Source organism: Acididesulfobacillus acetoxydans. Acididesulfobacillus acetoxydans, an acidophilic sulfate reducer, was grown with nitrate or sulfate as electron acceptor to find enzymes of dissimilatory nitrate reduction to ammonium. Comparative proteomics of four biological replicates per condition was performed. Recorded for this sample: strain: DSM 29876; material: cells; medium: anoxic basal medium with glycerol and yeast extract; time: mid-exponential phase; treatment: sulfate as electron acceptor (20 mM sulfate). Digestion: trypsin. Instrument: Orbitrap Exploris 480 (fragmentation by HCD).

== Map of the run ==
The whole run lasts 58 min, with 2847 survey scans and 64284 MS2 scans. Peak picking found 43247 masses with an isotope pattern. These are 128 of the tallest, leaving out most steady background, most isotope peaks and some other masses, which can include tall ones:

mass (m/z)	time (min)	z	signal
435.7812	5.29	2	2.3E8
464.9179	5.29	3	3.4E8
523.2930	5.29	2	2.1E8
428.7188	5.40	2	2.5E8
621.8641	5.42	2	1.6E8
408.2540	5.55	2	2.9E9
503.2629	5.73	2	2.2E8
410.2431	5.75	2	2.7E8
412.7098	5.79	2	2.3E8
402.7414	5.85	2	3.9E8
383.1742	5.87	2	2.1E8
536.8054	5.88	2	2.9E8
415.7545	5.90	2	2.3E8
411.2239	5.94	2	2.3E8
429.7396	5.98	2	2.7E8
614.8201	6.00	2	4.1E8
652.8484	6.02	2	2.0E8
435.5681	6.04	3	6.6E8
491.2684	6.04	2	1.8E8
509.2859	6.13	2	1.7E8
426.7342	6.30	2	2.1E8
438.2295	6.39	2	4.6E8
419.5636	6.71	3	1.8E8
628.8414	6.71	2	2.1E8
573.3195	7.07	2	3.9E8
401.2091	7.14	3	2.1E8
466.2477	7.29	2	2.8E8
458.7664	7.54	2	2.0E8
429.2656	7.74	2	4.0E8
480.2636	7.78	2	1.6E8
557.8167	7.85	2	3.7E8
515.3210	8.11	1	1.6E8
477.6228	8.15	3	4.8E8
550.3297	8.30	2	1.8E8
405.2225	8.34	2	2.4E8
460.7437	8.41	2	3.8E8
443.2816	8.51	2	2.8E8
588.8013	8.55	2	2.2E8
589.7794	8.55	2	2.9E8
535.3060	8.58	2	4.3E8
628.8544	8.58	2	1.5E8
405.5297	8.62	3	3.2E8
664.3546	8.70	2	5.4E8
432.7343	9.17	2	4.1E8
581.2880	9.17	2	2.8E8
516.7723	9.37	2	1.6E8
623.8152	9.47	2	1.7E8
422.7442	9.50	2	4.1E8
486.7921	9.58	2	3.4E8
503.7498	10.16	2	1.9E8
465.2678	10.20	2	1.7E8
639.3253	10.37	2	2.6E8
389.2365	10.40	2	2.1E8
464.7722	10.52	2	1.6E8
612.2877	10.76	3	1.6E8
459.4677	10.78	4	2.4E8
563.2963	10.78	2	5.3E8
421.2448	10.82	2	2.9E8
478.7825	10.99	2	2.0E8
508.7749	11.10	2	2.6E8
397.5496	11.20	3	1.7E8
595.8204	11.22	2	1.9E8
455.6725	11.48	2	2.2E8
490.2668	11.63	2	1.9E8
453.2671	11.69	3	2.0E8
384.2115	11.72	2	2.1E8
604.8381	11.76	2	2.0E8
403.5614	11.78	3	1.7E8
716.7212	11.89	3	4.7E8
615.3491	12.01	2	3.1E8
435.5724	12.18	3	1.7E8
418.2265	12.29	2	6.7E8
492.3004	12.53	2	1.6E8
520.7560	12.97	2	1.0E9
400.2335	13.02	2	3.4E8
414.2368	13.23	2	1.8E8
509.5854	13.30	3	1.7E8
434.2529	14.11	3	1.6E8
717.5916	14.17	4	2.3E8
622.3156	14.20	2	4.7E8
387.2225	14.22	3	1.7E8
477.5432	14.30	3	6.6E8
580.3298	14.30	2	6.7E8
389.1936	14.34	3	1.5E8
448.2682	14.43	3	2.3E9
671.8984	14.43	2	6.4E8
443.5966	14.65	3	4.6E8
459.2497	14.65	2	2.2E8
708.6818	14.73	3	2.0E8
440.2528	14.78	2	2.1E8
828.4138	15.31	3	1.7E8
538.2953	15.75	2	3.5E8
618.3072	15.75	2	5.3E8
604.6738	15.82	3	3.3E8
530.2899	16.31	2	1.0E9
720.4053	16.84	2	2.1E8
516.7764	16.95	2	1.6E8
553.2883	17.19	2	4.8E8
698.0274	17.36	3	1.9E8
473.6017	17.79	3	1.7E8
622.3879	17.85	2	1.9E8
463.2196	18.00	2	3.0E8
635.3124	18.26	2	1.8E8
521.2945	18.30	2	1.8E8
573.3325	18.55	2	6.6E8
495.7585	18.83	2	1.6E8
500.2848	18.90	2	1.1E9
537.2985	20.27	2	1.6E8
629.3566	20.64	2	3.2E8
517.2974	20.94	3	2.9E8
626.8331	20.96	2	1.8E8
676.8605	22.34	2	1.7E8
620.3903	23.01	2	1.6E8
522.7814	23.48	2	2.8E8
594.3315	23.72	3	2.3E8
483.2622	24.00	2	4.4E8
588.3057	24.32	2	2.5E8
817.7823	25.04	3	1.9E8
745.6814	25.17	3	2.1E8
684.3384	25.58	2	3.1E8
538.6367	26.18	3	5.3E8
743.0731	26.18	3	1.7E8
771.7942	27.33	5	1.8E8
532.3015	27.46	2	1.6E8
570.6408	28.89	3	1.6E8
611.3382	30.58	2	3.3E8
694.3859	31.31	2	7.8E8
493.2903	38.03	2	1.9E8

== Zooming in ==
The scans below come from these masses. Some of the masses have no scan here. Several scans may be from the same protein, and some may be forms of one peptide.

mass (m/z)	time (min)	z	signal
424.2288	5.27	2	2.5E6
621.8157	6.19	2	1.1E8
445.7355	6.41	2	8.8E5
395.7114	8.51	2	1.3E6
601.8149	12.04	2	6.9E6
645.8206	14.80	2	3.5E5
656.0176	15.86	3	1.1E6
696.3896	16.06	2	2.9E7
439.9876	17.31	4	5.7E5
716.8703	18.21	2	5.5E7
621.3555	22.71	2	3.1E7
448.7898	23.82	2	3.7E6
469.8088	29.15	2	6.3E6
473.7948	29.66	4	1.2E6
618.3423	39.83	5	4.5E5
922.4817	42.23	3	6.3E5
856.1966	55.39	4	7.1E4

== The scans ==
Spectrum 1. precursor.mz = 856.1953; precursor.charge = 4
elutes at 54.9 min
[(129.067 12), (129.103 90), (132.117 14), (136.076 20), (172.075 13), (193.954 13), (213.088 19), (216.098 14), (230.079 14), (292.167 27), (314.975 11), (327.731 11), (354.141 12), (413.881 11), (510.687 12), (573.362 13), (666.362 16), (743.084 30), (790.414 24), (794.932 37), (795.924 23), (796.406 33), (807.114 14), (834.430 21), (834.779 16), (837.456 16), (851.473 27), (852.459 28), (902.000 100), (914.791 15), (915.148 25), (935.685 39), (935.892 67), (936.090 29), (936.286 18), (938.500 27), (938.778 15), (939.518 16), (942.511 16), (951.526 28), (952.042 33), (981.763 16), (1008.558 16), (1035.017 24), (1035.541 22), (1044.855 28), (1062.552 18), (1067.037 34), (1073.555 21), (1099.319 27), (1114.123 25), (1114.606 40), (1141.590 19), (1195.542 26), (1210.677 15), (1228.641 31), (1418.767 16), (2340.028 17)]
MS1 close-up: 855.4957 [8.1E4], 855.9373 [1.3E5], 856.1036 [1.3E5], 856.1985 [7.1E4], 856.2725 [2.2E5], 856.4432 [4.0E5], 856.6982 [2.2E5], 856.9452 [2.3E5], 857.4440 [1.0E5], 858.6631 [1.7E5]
Fragment annotation: y1-H2O (129.103), imm Y (136.076), b2 (292.167), y11++ (666.362), y20+++ (743.084), y7 (790.414), y14++ (794.932), y15++ (851.473), y23+++ (852.459), y16++ (902.000), y17++ (951.526), y20++ (1114.123), b10 (1195.542), y22++ (1228.641), y12 (1418.767)
Top hit: YKPDEFSVNDPDLVTLAVSHYIKALEMQAK
Certainty: fairly high, 90%
Could also be: -
Protein: Ferredoxin hydrogenase (DEACI_0833, A0A8S0WWC6)

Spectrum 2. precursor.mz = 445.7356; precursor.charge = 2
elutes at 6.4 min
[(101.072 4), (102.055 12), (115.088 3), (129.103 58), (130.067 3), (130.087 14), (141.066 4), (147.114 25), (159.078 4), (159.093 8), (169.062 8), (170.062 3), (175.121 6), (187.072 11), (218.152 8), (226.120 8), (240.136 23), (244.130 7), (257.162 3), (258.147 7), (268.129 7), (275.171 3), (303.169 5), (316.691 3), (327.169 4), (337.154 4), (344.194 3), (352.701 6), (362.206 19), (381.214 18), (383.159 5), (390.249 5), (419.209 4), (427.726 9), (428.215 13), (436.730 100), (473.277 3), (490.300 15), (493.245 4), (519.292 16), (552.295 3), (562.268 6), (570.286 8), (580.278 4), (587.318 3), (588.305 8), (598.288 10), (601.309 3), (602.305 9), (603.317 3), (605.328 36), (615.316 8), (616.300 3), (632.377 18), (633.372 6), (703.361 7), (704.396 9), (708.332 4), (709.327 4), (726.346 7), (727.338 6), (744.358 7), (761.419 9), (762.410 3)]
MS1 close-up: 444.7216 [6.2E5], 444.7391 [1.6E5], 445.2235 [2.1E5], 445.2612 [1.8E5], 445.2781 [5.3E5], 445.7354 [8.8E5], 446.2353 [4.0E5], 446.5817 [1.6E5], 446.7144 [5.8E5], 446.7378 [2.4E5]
Fragment annotation: imm Q (101.072), a1 (102.055), y1-H2O (129.103), y1-NH3 (130.087), y1 (147.114), a2 (159.078), b2-H2O (169.062), b2 (187.072), internal-DK (244.130), y2-H2O (257.162), a3 (258.147), b3-H2O (268.129), y2 (275.171), y5++ (303.169), y3-H2O (344.194), y6++ (352.701), y3 (362.206), y7++ (381.214), b4-H2O (383.159), precursor-H2O++ (436.730), y4-NH3 (473.277), y4 (490.300), y5-H2O (587.318), y5-NH3 (588.305), b6-H2O (598.288), y5 (605.328), b6 (616.300), y6 (704.396), b7-H2O (726.346), b7-NH3 (727.338), b7 (744.358), y7 (761.419)
Top hit: EGVDKSQK
Certainty: high, 99%
Could also be: -
Protein: 1,3-propanediol dehydrogenase (DEACI_0773, A0A8S0VVU0)

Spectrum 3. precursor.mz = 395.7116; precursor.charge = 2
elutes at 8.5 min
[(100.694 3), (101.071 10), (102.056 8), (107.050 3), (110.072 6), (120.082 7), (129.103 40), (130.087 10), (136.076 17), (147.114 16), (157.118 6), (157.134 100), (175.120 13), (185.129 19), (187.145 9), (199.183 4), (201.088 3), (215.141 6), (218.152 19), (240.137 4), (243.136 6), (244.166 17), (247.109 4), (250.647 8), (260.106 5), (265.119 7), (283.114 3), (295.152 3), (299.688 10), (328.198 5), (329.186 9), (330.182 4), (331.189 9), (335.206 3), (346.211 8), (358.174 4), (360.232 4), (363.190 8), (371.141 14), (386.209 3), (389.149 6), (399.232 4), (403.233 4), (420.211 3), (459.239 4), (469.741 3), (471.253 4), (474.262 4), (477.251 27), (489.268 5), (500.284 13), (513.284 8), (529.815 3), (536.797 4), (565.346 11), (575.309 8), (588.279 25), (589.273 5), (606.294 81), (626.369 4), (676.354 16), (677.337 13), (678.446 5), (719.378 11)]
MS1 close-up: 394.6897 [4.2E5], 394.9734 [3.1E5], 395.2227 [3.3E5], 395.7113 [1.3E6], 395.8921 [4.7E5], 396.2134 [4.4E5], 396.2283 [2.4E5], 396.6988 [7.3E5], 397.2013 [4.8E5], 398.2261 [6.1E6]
Fragment annotation: imm Q (101.071), imm E (102.056), y1-H2O (129.103), y1-NH3 (130.087), y1 (147.114), a2 (157.134), b2 (185.129), internal-LE-CO (215.141), y2 (218.152), internal-LE (243.136), internal-MQ (260.106), y3-H2O (328.198), y3-NH3 (329.186), y3 (346.211), internal-EMQ-H2O (371.141), internal-EMQ (389.149), y4-H2O (459.239), y4 (477.251), y5-H2O (588.279), y5-NH3 (589.273), y5 (606.294), y6 (719.378)
Top hit: ALEMQAK
Certainty: high, 99%
Could also be: -
Protein: Ferredoxin hydrogenase (DEACI_0833, A0A8S0WWC6)

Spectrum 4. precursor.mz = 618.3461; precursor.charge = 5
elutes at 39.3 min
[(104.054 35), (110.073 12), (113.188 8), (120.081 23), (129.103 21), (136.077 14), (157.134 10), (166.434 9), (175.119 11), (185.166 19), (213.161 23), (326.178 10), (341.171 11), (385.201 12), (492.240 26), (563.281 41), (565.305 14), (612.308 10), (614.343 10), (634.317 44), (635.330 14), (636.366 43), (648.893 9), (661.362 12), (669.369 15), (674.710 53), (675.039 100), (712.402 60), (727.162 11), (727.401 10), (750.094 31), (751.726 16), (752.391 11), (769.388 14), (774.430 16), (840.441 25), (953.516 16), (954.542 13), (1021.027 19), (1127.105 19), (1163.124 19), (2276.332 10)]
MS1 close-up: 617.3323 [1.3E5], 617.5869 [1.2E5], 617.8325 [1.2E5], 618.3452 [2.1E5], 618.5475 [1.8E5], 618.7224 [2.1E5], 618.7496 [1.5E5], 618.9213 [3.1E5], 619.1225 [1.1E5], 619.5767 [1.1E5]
Fragment annotation: a2 (157.134), y1 (175.119), b7-NH3++ (341.171), b8++ (385.201), y18+++ (636.366), y12++ (648.893), y19+++ (674.710), y19+++ isotope (675.039), y20+++ (712.402), y21+++ (750.094), b8 (769.388), b9 (840.441), b10 (953.516)
Top hit: ALGRGENAAIIDGNQPVDRVAAAIRAELAR
Certainty: low, 60%
Could also be: -
Protein: Thymidylate kinase (tmk, A0A8S0XWQ5), if the peptide is right
Likely co-fragmented peptide: IVVAYDKTGKPITTHDLEVDGAMAAWMR [z=5] - b2 (213.161), y3 (492.240), y4 (563.281), y5 (634.317), b6 (661.362)

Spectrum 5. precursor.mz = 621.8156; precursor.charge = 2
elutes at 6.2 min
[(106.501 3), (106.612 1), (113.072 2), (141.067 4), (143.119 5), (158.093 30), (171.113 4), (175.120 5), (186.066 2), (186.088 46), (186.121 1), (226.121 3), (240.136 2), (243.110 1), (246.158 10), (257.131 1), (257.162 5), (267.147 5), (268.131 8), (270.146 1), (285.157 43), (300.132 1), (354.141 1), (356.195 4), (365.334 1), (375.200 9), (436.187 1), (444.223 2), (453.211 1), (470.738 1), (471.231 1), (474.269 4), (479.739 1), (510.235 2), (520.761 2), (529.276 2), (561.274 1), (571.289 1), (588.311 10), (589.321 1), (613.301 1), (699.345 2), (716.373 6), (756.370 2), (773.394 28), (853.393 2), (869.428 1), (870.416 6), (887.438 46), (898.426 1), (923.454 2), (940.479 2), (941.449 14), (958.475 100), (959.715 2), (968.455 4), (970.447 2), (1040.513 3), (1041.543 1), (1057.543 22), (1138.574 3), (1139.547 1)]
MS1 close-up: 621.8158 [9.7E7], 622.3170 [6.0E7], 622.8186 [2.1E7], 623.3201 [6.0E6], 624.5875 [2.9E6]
Fragment annotation: internal-AV-CO (143.119), a2 (158.093), internal-AV (171.113), y1 (175.120), b2 (186.088), internal-QN (243.110), y2 (246.158), a3 (257.162), b3-H2O (267.147), b3-NH3 (268.131), b3 (285.157), internal-NGQ (300.132), b4 (356.195), y3 (375.200), y8++ (444.223), b5-NH3 (453.211), y9-H2O++ (470.738), y9-NH3++ (471.231), y4 (474.269), y9++ (479.739), b6-NH3 (510.235), y10-NH3++ (520.761), y10++ (529.276), y5-NH3 (571.289), y5 (588.311), precursor-NH3++ (613.301), y6-NH3 (699.345), y6 (716.373), y7-NH3 (756.370), y7 (773.394), y8-H2O (869.428), y8-NH3 (870.416), y8 (887.438), y9-NH3 (941.449), y9 (958.475), y10-NH3 (1040.513), y10 (1057.543)
Top hit: NAVANGQNVEAR
Certainty: high, 99%
Could also be: -
Protein: 1,3-propanediol dehydrogenase (DEACI_0773, A0A8S0VVU0)

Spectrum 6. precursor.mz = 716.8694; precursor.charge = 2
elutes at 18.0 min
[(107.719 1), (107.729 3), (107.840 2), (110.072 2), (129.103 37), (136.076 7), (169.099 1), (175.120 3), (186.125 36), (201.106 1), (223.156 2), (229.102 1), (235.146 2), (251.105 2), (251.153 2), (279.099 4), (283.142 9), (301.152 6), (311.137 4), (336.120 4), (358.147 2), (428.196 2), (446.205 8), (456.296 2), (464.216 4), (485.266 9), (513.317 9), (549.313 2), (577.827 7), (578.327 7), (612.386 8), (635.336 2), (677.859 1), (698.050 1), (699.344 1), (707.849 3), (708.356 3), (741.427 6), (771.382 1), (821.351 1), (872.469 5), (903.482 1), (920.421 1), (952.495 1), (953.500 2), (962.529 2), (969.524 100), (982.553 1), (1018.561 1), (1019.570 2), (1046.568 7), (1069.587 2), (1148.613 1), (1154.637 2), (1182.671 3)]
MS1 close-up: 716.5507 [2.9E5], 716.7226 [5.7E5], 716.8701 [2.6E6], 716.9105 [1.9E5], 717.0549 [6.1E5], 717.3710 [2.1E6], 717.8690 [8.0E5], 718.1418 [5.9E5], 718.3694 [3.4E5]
Fragment annotation: imm Y (136.076), y1 (175.120), internal-GK (186.125), internal-PM-CO (201.106), internal-PM (229.102), a2 (251.105), b2 (279.099), internal-DGK (301.152), b3 (336.120), internal-PME (358.147), b4-H2O (446.205), y4 (456.296), b4 (464.216), y9++ (485.266), y5 (513.317), y10++ (549.313), y11++ (577.827), y11++ isotope (578.327), y6 (612.386), y12++ (635.336), precursor-NH3++ (708.356), y7 (741.427), b7 (821.351), y8 (872.469), b8 (920.421), y9-NH3 (952.495), y9 (969.524), y11 (1154.637)
Top hit: YDGKPMEVGPLAR
Certainty: high, 99%
Could also be: -
Protein: Ferredoxin hydrogenase (DEACI_0833, A0A8S0WWC6)

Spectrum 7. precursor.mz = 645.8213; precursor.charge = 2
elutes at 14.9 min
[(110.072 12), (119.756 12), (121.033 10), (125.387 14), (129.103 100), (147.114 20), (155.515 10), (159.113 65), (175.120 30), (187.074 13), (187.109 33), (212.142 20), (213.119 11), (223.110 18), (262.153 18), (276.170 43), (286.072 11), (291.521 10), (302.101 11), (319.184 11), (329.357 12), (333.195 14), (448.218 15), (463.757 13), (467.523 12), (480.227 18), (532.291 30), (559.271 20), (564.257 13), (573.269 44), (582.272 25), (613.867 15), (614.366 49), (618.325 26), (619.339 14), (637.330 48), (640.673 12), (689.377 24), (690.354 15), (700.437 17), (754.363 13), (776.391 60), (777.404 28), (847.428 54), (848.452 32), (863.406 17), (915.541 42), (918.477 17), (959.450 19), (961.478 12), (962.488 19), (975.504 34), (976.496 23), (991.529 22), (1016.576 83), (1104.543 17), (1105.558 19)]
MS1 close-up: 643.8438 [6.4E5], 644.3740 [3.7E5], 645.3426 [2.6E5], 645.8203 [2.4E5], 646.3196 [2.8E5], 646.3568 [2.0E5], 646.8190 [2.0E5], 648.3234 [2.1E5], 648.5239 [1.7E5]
Fragment annotation: a2 (159.113), y1 (175.120), b2 (187.109), y2 (276.170), y4 (448.218), y6 (618.325), y7 (689.377), y8 (776.391), y9 (847.428), y10 (918.477), y11 (975.504), y12 (1104.543)
Top hit: SVEGAASAAVGDTR
Certainty: high, 99%
Could also be: -
Protein: Sporulation stage II protein D, amidase enhancer LytB N-terminal (DEACI_2348, A0A8S0WYU4)

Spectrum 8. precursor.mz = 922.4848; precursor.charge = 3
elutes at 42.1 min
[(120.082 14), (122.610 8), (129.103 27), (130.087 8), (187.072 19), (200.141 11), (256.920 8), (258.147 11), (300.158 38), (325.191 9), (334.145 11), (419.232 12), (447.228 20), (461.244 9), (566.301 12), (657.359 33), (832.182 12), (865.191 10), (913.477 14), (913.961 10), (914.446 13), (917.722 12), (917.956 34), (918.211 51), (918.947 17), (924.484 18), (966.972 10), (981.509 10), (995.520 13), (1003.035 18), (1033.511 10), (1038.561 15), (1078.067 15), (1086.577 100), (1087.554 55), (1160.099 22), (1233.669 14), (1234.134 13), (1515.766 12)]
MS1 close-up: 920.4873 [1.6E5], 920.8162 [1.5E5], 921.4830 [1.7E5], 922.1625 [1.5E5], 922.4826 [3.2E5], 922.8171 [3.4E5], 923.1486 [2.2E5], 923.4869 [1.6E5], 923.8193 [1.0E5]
Fragment annotation: imm F (120.082), y1-H2O (129.103), y1-NH3 (130.087), b2 (187.072), y2-H2O (200.141), b3 (300.158), internal-VQP (325.191), a4 (419.232), b4 (447.228), y4 (461.244), y6 (657.359), y16++ (924.484), y9-NH3 (981.509), y20-NH3++ (1078.067), y20++ (1086.577), y21++ (1160.099)
Top hit: GELFFPAGVIFDNRFGNVQPVDQAK
Certainty: fairly high, 90%
Could also be: -
Protein: Ferredoxin hydrogenase (DEACI_0833, A0A8S0WWC6)

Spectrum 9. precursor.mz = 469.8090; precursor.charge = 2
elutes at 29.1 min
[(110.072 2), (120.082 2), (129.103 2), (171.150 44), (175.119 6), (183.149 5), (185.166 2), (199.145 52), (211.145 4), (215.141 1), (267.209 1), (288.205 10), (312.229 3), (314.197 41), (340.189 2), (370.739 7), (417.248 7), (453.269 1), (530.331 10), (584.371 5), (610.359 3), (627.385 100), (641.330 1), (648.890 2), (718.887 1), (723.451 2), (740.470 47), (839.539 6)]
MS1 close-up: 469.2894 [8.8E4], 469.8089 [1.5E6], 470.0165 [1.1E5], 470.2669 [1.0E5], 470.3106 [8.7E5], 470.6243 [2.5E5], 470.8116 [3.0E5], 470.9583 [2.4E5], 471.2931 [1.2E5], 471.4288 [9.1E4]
Fragment annotation: a2 (171.150), y1 (175.119), internal-LP-CO (183.149), b2 (199.145), internal-LP (211.145), y2 (288.205), b3 (312.229), y5++ (314.197), internal-PIE (340.189), y6++ (370.739), y3 (417.248), y4 (530.331), y5-NH3 (610.359), y5 (627.385), y6 (740.470), y7 (839.539)
Top hit: VVLPIELR
Certainty: high, 99%
Could also be: -
Protein: Antidote-toxin recognition MazE (DEACI_0504, A0A8S0X385)

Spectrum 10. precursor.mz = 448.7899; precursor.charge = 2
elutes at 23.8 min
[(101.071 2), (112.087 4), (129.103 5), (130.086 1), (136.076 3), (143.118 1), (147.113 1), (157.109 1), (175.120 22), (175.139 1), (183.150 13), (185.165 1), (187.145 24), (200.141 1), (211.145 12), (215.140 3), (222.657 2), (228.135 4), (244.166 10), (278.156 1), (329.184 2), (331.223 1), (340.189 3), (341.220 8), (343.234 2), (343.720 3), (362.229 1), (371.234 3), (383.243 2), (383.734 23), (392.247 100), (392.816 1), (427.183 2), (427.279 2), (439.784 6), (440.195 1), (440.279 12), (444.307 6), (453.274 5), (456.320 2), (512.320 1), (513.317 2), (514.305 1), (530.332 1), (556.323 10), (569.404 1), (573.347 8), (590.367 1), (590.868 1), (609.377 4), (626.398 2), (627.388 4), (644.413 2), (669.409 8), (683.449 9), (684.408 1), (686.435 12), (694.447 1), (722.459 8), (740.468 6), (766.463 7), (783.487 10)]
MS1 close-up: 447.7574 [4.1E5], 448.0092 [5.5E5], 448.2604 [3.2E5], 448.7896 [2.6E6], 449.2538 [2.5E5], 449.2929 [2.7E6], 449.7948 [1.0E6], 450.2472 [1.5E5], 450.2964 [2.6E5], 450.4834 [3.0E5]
Fragment annotation: imm R-NH3 (112.087), y1-H2O (157.109), y1 (175.120), a2 (183.150), b2 (211.145), y2 (331.223), internal-PIE (340.189), y5++ (343.720), y6-H2O++ (383.243), y6-NH3++ (383.734), y6++ (392.247), y3-NH3 (427.279), precursor-H2O++ (439.784), precursor-NH3++ (440.279), y3 (444.307), b4 (453.274), internal-IELR (512.320), y4-NH3 (556.323), y4 (573.347), internal-PIELR (609.377), y5-NH3 (669.409), y5 (686.435), b6 (722.459), y6-NH3 (766.463), y6 (783.487)
Top hit: LPIELRR
Certainty: high, 99%
Could also be: -
Protein: Antidote-toxin recognition MazE (DEACI_0504, A0A8S0X385)

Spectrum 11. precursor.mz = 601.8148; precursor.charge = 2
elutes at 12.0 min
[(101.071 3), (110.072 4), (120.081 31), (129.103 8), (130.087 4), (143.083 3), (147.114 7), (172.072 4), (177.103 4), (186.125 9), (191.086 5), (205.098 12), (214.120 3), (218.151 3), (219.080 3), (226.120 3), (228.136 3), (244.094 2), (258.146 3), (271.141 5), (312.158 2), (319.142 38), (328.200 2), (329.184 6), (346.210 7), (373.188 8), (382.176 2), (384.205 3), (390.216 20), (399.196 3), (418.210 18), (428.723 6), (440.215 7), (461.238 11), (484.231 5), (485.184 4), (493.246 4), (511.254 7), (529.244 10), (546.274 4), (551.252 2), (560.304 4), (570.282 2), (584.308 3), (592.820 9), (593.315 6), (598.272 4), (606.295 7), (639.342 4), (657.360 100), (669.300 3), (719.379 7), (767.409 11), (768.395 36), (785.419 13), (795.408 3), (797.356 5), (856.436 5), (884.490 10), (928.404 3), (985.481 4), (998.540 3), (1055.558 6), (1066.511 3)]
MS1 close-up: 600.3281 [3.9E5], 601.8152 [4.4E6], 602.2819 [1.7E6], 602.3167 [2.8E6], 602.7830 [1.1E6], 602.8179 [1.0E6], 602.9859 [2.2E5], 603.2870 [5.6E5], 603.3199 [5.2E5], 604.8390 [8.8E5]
Fragment annotation: imm Q (101.071), imm F (120.081), y1-H2O (129.103), y1-NH3 (130.087), y1 (147.114), internal-GN (172.072), a2 (177.103), internal-NV-CO (186.125), b2 (205.098), internal-NV (214.120), y2 (218.151), internal-QP (226.120), internal-VQ (228.136), internal-DQ (244.094), internal-GNV (271.141), internal-PVD (312.158), b3 (319.142), y3-H2O (328.200), y6++ (329.184), y3 (346.210), y7-H2O++ (384.205), a4 (390.216), b4 (418.210), internal-QPVD (440.215), y4 (461.238), internal-PVDQA (511.254), b5-NH3 (529.244), b5 (546.274), y5 (560.304), y6 (657.360), y7-H2O (767.409), y7-NH3 (768.395), y7 (785.419), y8 (884.490), b9 (985.481), y9 (998.540), y10 (1055.558)
Top hit: FGNVQPVDQAK
Certainty: high, 99%
Could also be: -
Protein: Ferredoxin hydrogenase (DEACI_0833, A0A8S0WWC6)
Likely co-fragmented peptide: SMEHLAQMEK [z=2] - b2 (219.080), b4 (485.184), b5 (598.272), y5 (606.295), y6 (719.379), y7 (856.436), b8 (928.404)

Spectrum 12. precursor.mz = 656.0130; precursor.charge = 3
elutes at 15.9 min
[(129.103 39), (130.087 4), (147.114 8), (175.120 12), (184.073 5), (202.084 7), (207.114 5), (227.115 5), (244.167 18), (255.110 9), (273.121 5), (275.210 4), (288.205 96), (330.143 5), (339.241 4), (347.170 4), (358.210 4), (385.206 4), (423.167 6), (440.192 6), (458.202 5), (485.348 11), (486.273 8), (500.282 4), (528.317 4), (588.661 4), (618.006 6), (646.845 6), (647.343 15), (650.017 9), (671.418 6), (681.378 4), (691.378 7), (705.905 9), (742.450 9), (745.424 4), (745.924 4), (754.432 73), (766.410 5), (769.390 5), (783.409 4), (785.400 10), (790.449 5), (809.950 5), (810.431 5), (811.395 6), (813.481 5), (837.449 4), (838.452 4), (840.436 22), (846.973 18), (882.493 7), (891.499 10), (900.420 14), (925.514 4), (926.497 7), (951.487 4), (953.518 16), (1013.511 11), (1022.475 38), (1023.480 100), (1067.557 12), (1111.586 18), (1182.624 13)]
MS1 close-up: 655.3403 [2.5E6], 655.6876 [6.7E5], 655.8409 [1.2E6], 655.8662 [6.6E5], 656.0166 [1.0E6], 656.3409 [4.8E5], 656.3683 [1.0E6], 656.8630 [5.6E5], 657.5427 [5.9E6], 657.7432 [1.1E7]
Fragment annotation: y1 (175.120), y2-NH3 (273.121), b8++ (385.206), y4 (486.273), precursor-H2O+++ (650.017), b8 (769.390), y7 (785.400), b9 (840.436), y8 (900.420), b10 (953.518), y9 (1013.511)
Top hit: ALGRGENAAIIDGNQPVDR
Certainty: fairly high, 90%
Could also be: -
Protein: Thymidylate kinase (tmk, A0A8S0XWQ5)

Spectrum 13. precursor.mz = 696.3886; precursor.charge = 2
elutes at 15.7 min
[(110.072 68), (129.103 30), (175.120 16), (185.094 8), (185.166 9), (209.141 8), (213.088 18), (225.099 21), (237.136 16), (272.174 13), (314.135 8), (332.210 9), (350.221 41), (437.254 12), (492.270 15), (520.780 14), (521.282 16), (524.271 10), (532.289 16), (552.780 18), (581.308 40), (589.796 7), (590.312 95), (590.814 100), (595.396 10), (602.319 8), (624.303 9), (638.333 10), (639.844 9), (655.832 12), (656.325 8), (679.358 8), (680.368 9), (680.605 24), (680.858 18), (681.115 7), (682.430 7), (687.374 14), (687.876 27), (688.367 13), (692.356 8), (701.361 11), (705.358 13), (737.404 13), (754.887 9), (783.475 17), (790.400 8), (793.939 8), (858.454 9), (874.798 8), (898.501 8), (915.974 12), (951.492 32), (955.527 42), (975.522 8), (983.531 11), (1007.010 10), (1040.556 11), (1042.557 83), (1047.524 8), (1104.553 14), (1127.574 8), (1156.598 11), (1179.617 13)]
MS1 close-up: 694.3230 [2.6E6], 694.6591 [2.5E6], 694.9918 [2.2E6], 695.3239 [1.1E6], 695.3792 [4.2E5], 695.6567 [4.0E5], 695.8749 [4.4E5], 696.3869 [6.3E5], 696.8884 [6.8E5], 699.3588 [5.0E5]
Fragment annotation: imm H (110.072), y1 (175.120), internal-SP (185.094), a2 (185.166), internal-VH-CO (209.141), internal-HS (225.099), internal-VH (237.136), y2 (272.174), b3-H2O (332.210), b3 (350.221), b4 (437.254), y11-H2O++ (581.308), y11++ (590.312), y11++ isotope (590.814), y5 (595.396), y12++ (639.844), y6 (682.430), precursor-NH3++ (687.876), y7 (783.475), y8 (898.501), y9 (955.527), y10 (1042.557), y11 (1179.617)
Top hit: LVHSGDTSPLLPR
Certainty: high, 99%
Could also be: -
Protein: Ferredoxin hydrogenase (DEACI_0833, A0A8S0WWC6)

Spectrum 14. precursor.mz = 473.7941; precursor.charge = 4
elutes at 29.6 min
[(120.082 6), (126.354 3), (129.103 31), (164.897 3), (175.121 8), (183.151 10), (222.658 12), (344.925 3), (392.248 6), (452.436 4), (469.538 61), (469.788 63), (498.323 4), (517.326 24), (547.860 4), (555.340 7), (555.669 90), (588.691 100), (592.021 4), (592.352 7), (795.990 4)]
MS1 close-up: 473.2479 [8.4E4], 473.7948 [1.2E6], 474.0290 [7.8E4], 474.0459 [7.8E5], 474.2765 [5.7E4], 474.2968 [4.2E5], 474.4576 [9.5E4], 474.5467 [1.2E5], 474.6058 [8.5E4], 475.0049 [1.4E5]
Fragment annotation: y1 (175.121), y3++ (222.658), y6++ (392.248), precursor-NH3++++ (469.538), precursor-NH3++++ isotope (469.788), y8++ (498.323), y13+++ (517.326), y9++ (547.860), b10++ (555.340), y14+++ (555.669), y15+++ (588.691)
Top hit: KVDELGRVVLPIELRR
Certainty: high, 99%
Could also be: -
Protein: Antidote-toxin recognition MazE (DEACI_0504, A0A8S0X385)

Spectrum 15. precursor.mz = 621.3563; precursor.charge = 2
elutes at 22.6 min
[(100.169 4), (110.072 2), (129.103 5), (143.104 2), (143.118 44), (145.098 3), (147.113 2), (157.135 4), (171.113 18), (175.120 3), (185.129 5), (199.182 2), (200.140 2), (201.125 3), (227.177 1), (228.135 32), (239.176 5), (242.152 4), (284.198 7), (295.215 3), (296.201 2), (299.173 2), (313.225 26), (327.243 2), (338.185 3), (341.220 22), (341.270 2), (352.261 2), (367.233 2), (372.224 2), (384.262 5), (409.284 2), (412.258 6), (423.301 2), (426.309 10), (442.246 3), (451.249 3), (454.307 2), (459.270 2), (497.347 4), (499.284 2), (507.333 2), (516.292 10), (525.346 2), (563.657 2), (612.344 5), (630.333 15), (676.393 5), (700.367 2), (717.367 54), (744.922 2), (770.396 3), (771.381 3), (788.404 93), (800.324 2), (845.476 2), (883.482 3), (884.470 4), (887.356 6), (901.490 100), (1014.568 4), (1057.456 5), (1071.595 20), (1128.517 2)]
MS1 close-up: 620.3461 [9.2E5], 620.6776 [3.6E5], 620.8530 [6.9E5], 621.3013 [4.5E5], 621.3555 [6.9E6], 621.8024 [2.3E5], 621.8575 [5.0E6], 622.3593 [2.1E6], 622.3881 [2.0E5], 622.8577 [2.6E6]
Fragment annotation: a2 (143.118), internal-LA-CO (157.135), b2 (171.113), y1 (175.120), internal-LA (185.129), internal-IL-CO (199.182), a3 (200.140), internal-IL (227.177), b3 (228.135), internal-IGI (284.198), a4 (313.225), b4 (341.220), a5 (426.309), y4-NH3 (442.246), y9++ (451.249), b5 (454.307), y4 (459.270), a6 (497.347), b6-H2O (507.333), y5 (516.292), b6 (525.346), precursor-H2O++ (612.344), y6 (630.333), y7 (717.367), y8-H2O (770.396), y8-NH3 (771.381), y8 (788.404), y9-H2O (883.482), y9-NH3 (884.470), y9 (901.490), y10 (1014.568), y11 (1071.595)
Top hit: GIGILASNGGNIR
Certainty: high, 99%
Could also be: -
Protein: 1,3-propanediol dehydrogenase (DEACI_0773, A0A8S0VVU0)

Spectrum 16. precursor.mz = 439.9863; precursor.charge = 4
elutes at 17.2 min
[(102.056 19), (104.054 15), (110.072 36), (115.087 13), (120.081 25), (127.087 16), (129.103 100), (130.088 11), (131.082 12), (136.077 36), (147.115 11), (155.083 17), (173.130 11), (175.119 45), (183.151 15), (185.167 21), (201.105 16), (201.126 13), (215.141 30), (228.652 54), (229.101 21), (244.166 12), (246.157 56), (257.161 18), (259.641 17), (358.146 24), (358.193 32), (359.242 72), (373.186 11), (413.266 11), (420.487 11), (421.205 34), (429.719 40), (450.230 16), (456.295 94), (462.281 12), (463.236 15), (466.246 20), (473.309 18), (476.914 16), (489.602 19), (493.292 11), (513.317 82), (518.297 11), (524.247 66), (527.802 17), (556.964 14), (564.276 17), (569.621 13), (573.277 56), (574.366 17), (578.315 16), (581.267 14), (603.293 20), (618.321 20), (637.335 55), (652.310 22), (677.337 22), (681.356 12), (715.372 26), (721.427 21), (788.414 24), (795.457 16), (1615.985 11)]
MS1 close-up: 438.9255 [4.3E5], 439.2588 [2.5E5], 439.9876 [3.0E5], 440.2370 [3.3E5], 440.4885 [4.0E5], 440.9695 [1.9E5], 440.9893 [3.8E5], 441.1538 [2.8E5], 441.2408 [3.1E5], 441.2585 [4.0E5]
Compared with scan 6, this peptide measures about 324.19 Da heavier. Shared peaks include scan 6's y1, y4 and y5. Moved by the same mass: that scan's b2 to 603.293 (b5 here), b4 to 788.414 (b7 here).
Fragment annotation: imm E (102.056), imm M (104.054), imm Y (136.077), y1 (175.119), y4++ (228.652), y2 (246.157), y5++ (257.161), internal-PME (358.146), y3 (359.242), y4 (456.295), y5 (513.317), b10-H2O++ (564.276), b10++ (573.277), b5 (603.293), b7 (788.414)
Top hit: APRYDGKPMEVGPLAR
Certainty: high, 99%
Could also be: -
Protein: Ferredoxin hydrogenase (DEACI_0833, A0A8S0WWC6)

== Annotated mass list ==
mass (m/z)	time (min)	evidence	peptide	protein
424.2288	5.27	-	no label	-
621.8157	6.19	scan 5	NAVANGQNVEAR	1,3-propanediol dehydrogenase (A0A8S0VVU0)
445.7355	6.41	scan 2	EGVDKSQK	1,3-propanediol dehydrogenase (A0A8S0VVU0)
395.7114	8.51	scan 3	ALEMQAK	Ferredoxin hydrogenase (A0A8S0WWC6)
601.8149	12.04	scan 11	FGNVQPVDQAK	Ferredoxin hydrogenase (A0A8S0WWC6)
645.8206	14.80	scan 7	SVEGAASAAVGDTR	Sporulation stage II protein D, amidase enhancer LytB N-terminal (A0A8S0WYU4)
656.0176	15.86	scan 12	ALGRGENAAIIDGNQPVDR	tmk
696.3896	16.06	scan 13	LVHSGDTSPLLPR	Ferredoxin hydrogenase (A0A8S0WWC6)
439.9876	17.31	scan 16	APRYDGKPMEVGPLAR	Ferredoxin hydrogenase (A0A8S0WWC6)
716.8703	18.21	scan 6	YDGKPMEVGPLAR	Ferredoxin hydrogenase (A0A8S0WWC6)
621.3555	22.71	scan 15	GIGILASNGGNIR	1,3-propanediol dehydrogenase (A0A8S0VVU0)
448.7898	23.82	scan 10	LPIELRR	Antidote-toxin recognition MazE (A0A8S0X385)
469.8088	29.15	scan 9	VVLPIELR	Antidote-toxin recognition MazE (A0A8S0X385)
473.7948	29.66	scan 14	KVDELGRVVLPIELRR	Antidote-toxin recognition MazE (A0A8S0X385)
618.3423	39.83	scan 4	ALGRGENAAIIDGNQPVDRVAAAIRAELAR (uncertain)	tmk, if the peptide is right
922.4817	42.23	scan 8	GELFFPAGVIFDNRFGNVQPVDQAK	Ferredoxin hydrogenase (A0A8S0WWC6)
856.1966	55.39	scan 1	YKPDEFSVNDPDLVTLAVSHYIKALEMQAK	Ferredoxin hydrogenase (A0A8S0WWC6)

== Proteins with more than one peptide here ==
- Scans 1, 3, 6, 8, 11, 13 and 16: 7 peptides of Ferredoxin hydrogenase (DEACI_0833, A0A8S0WWC6). These scans cover residues 142-184, 273-297 and 336-351 of its 519 residues.
- Scans 2, 5 and 15: 3 peptides of 1,3-propanediol dehydrogenase (DEACI_0773, A0A8S0VVU0). These scans cover residues 110-122, 125-132 and 233-244 of its 387 residues.
- Scans 9, 10 and 14: 3 peptides of Antidote-toxin recognition MazE (DEACI_0504, A0A8S0X385). These scans cover residues 9-24 of its 93 residues.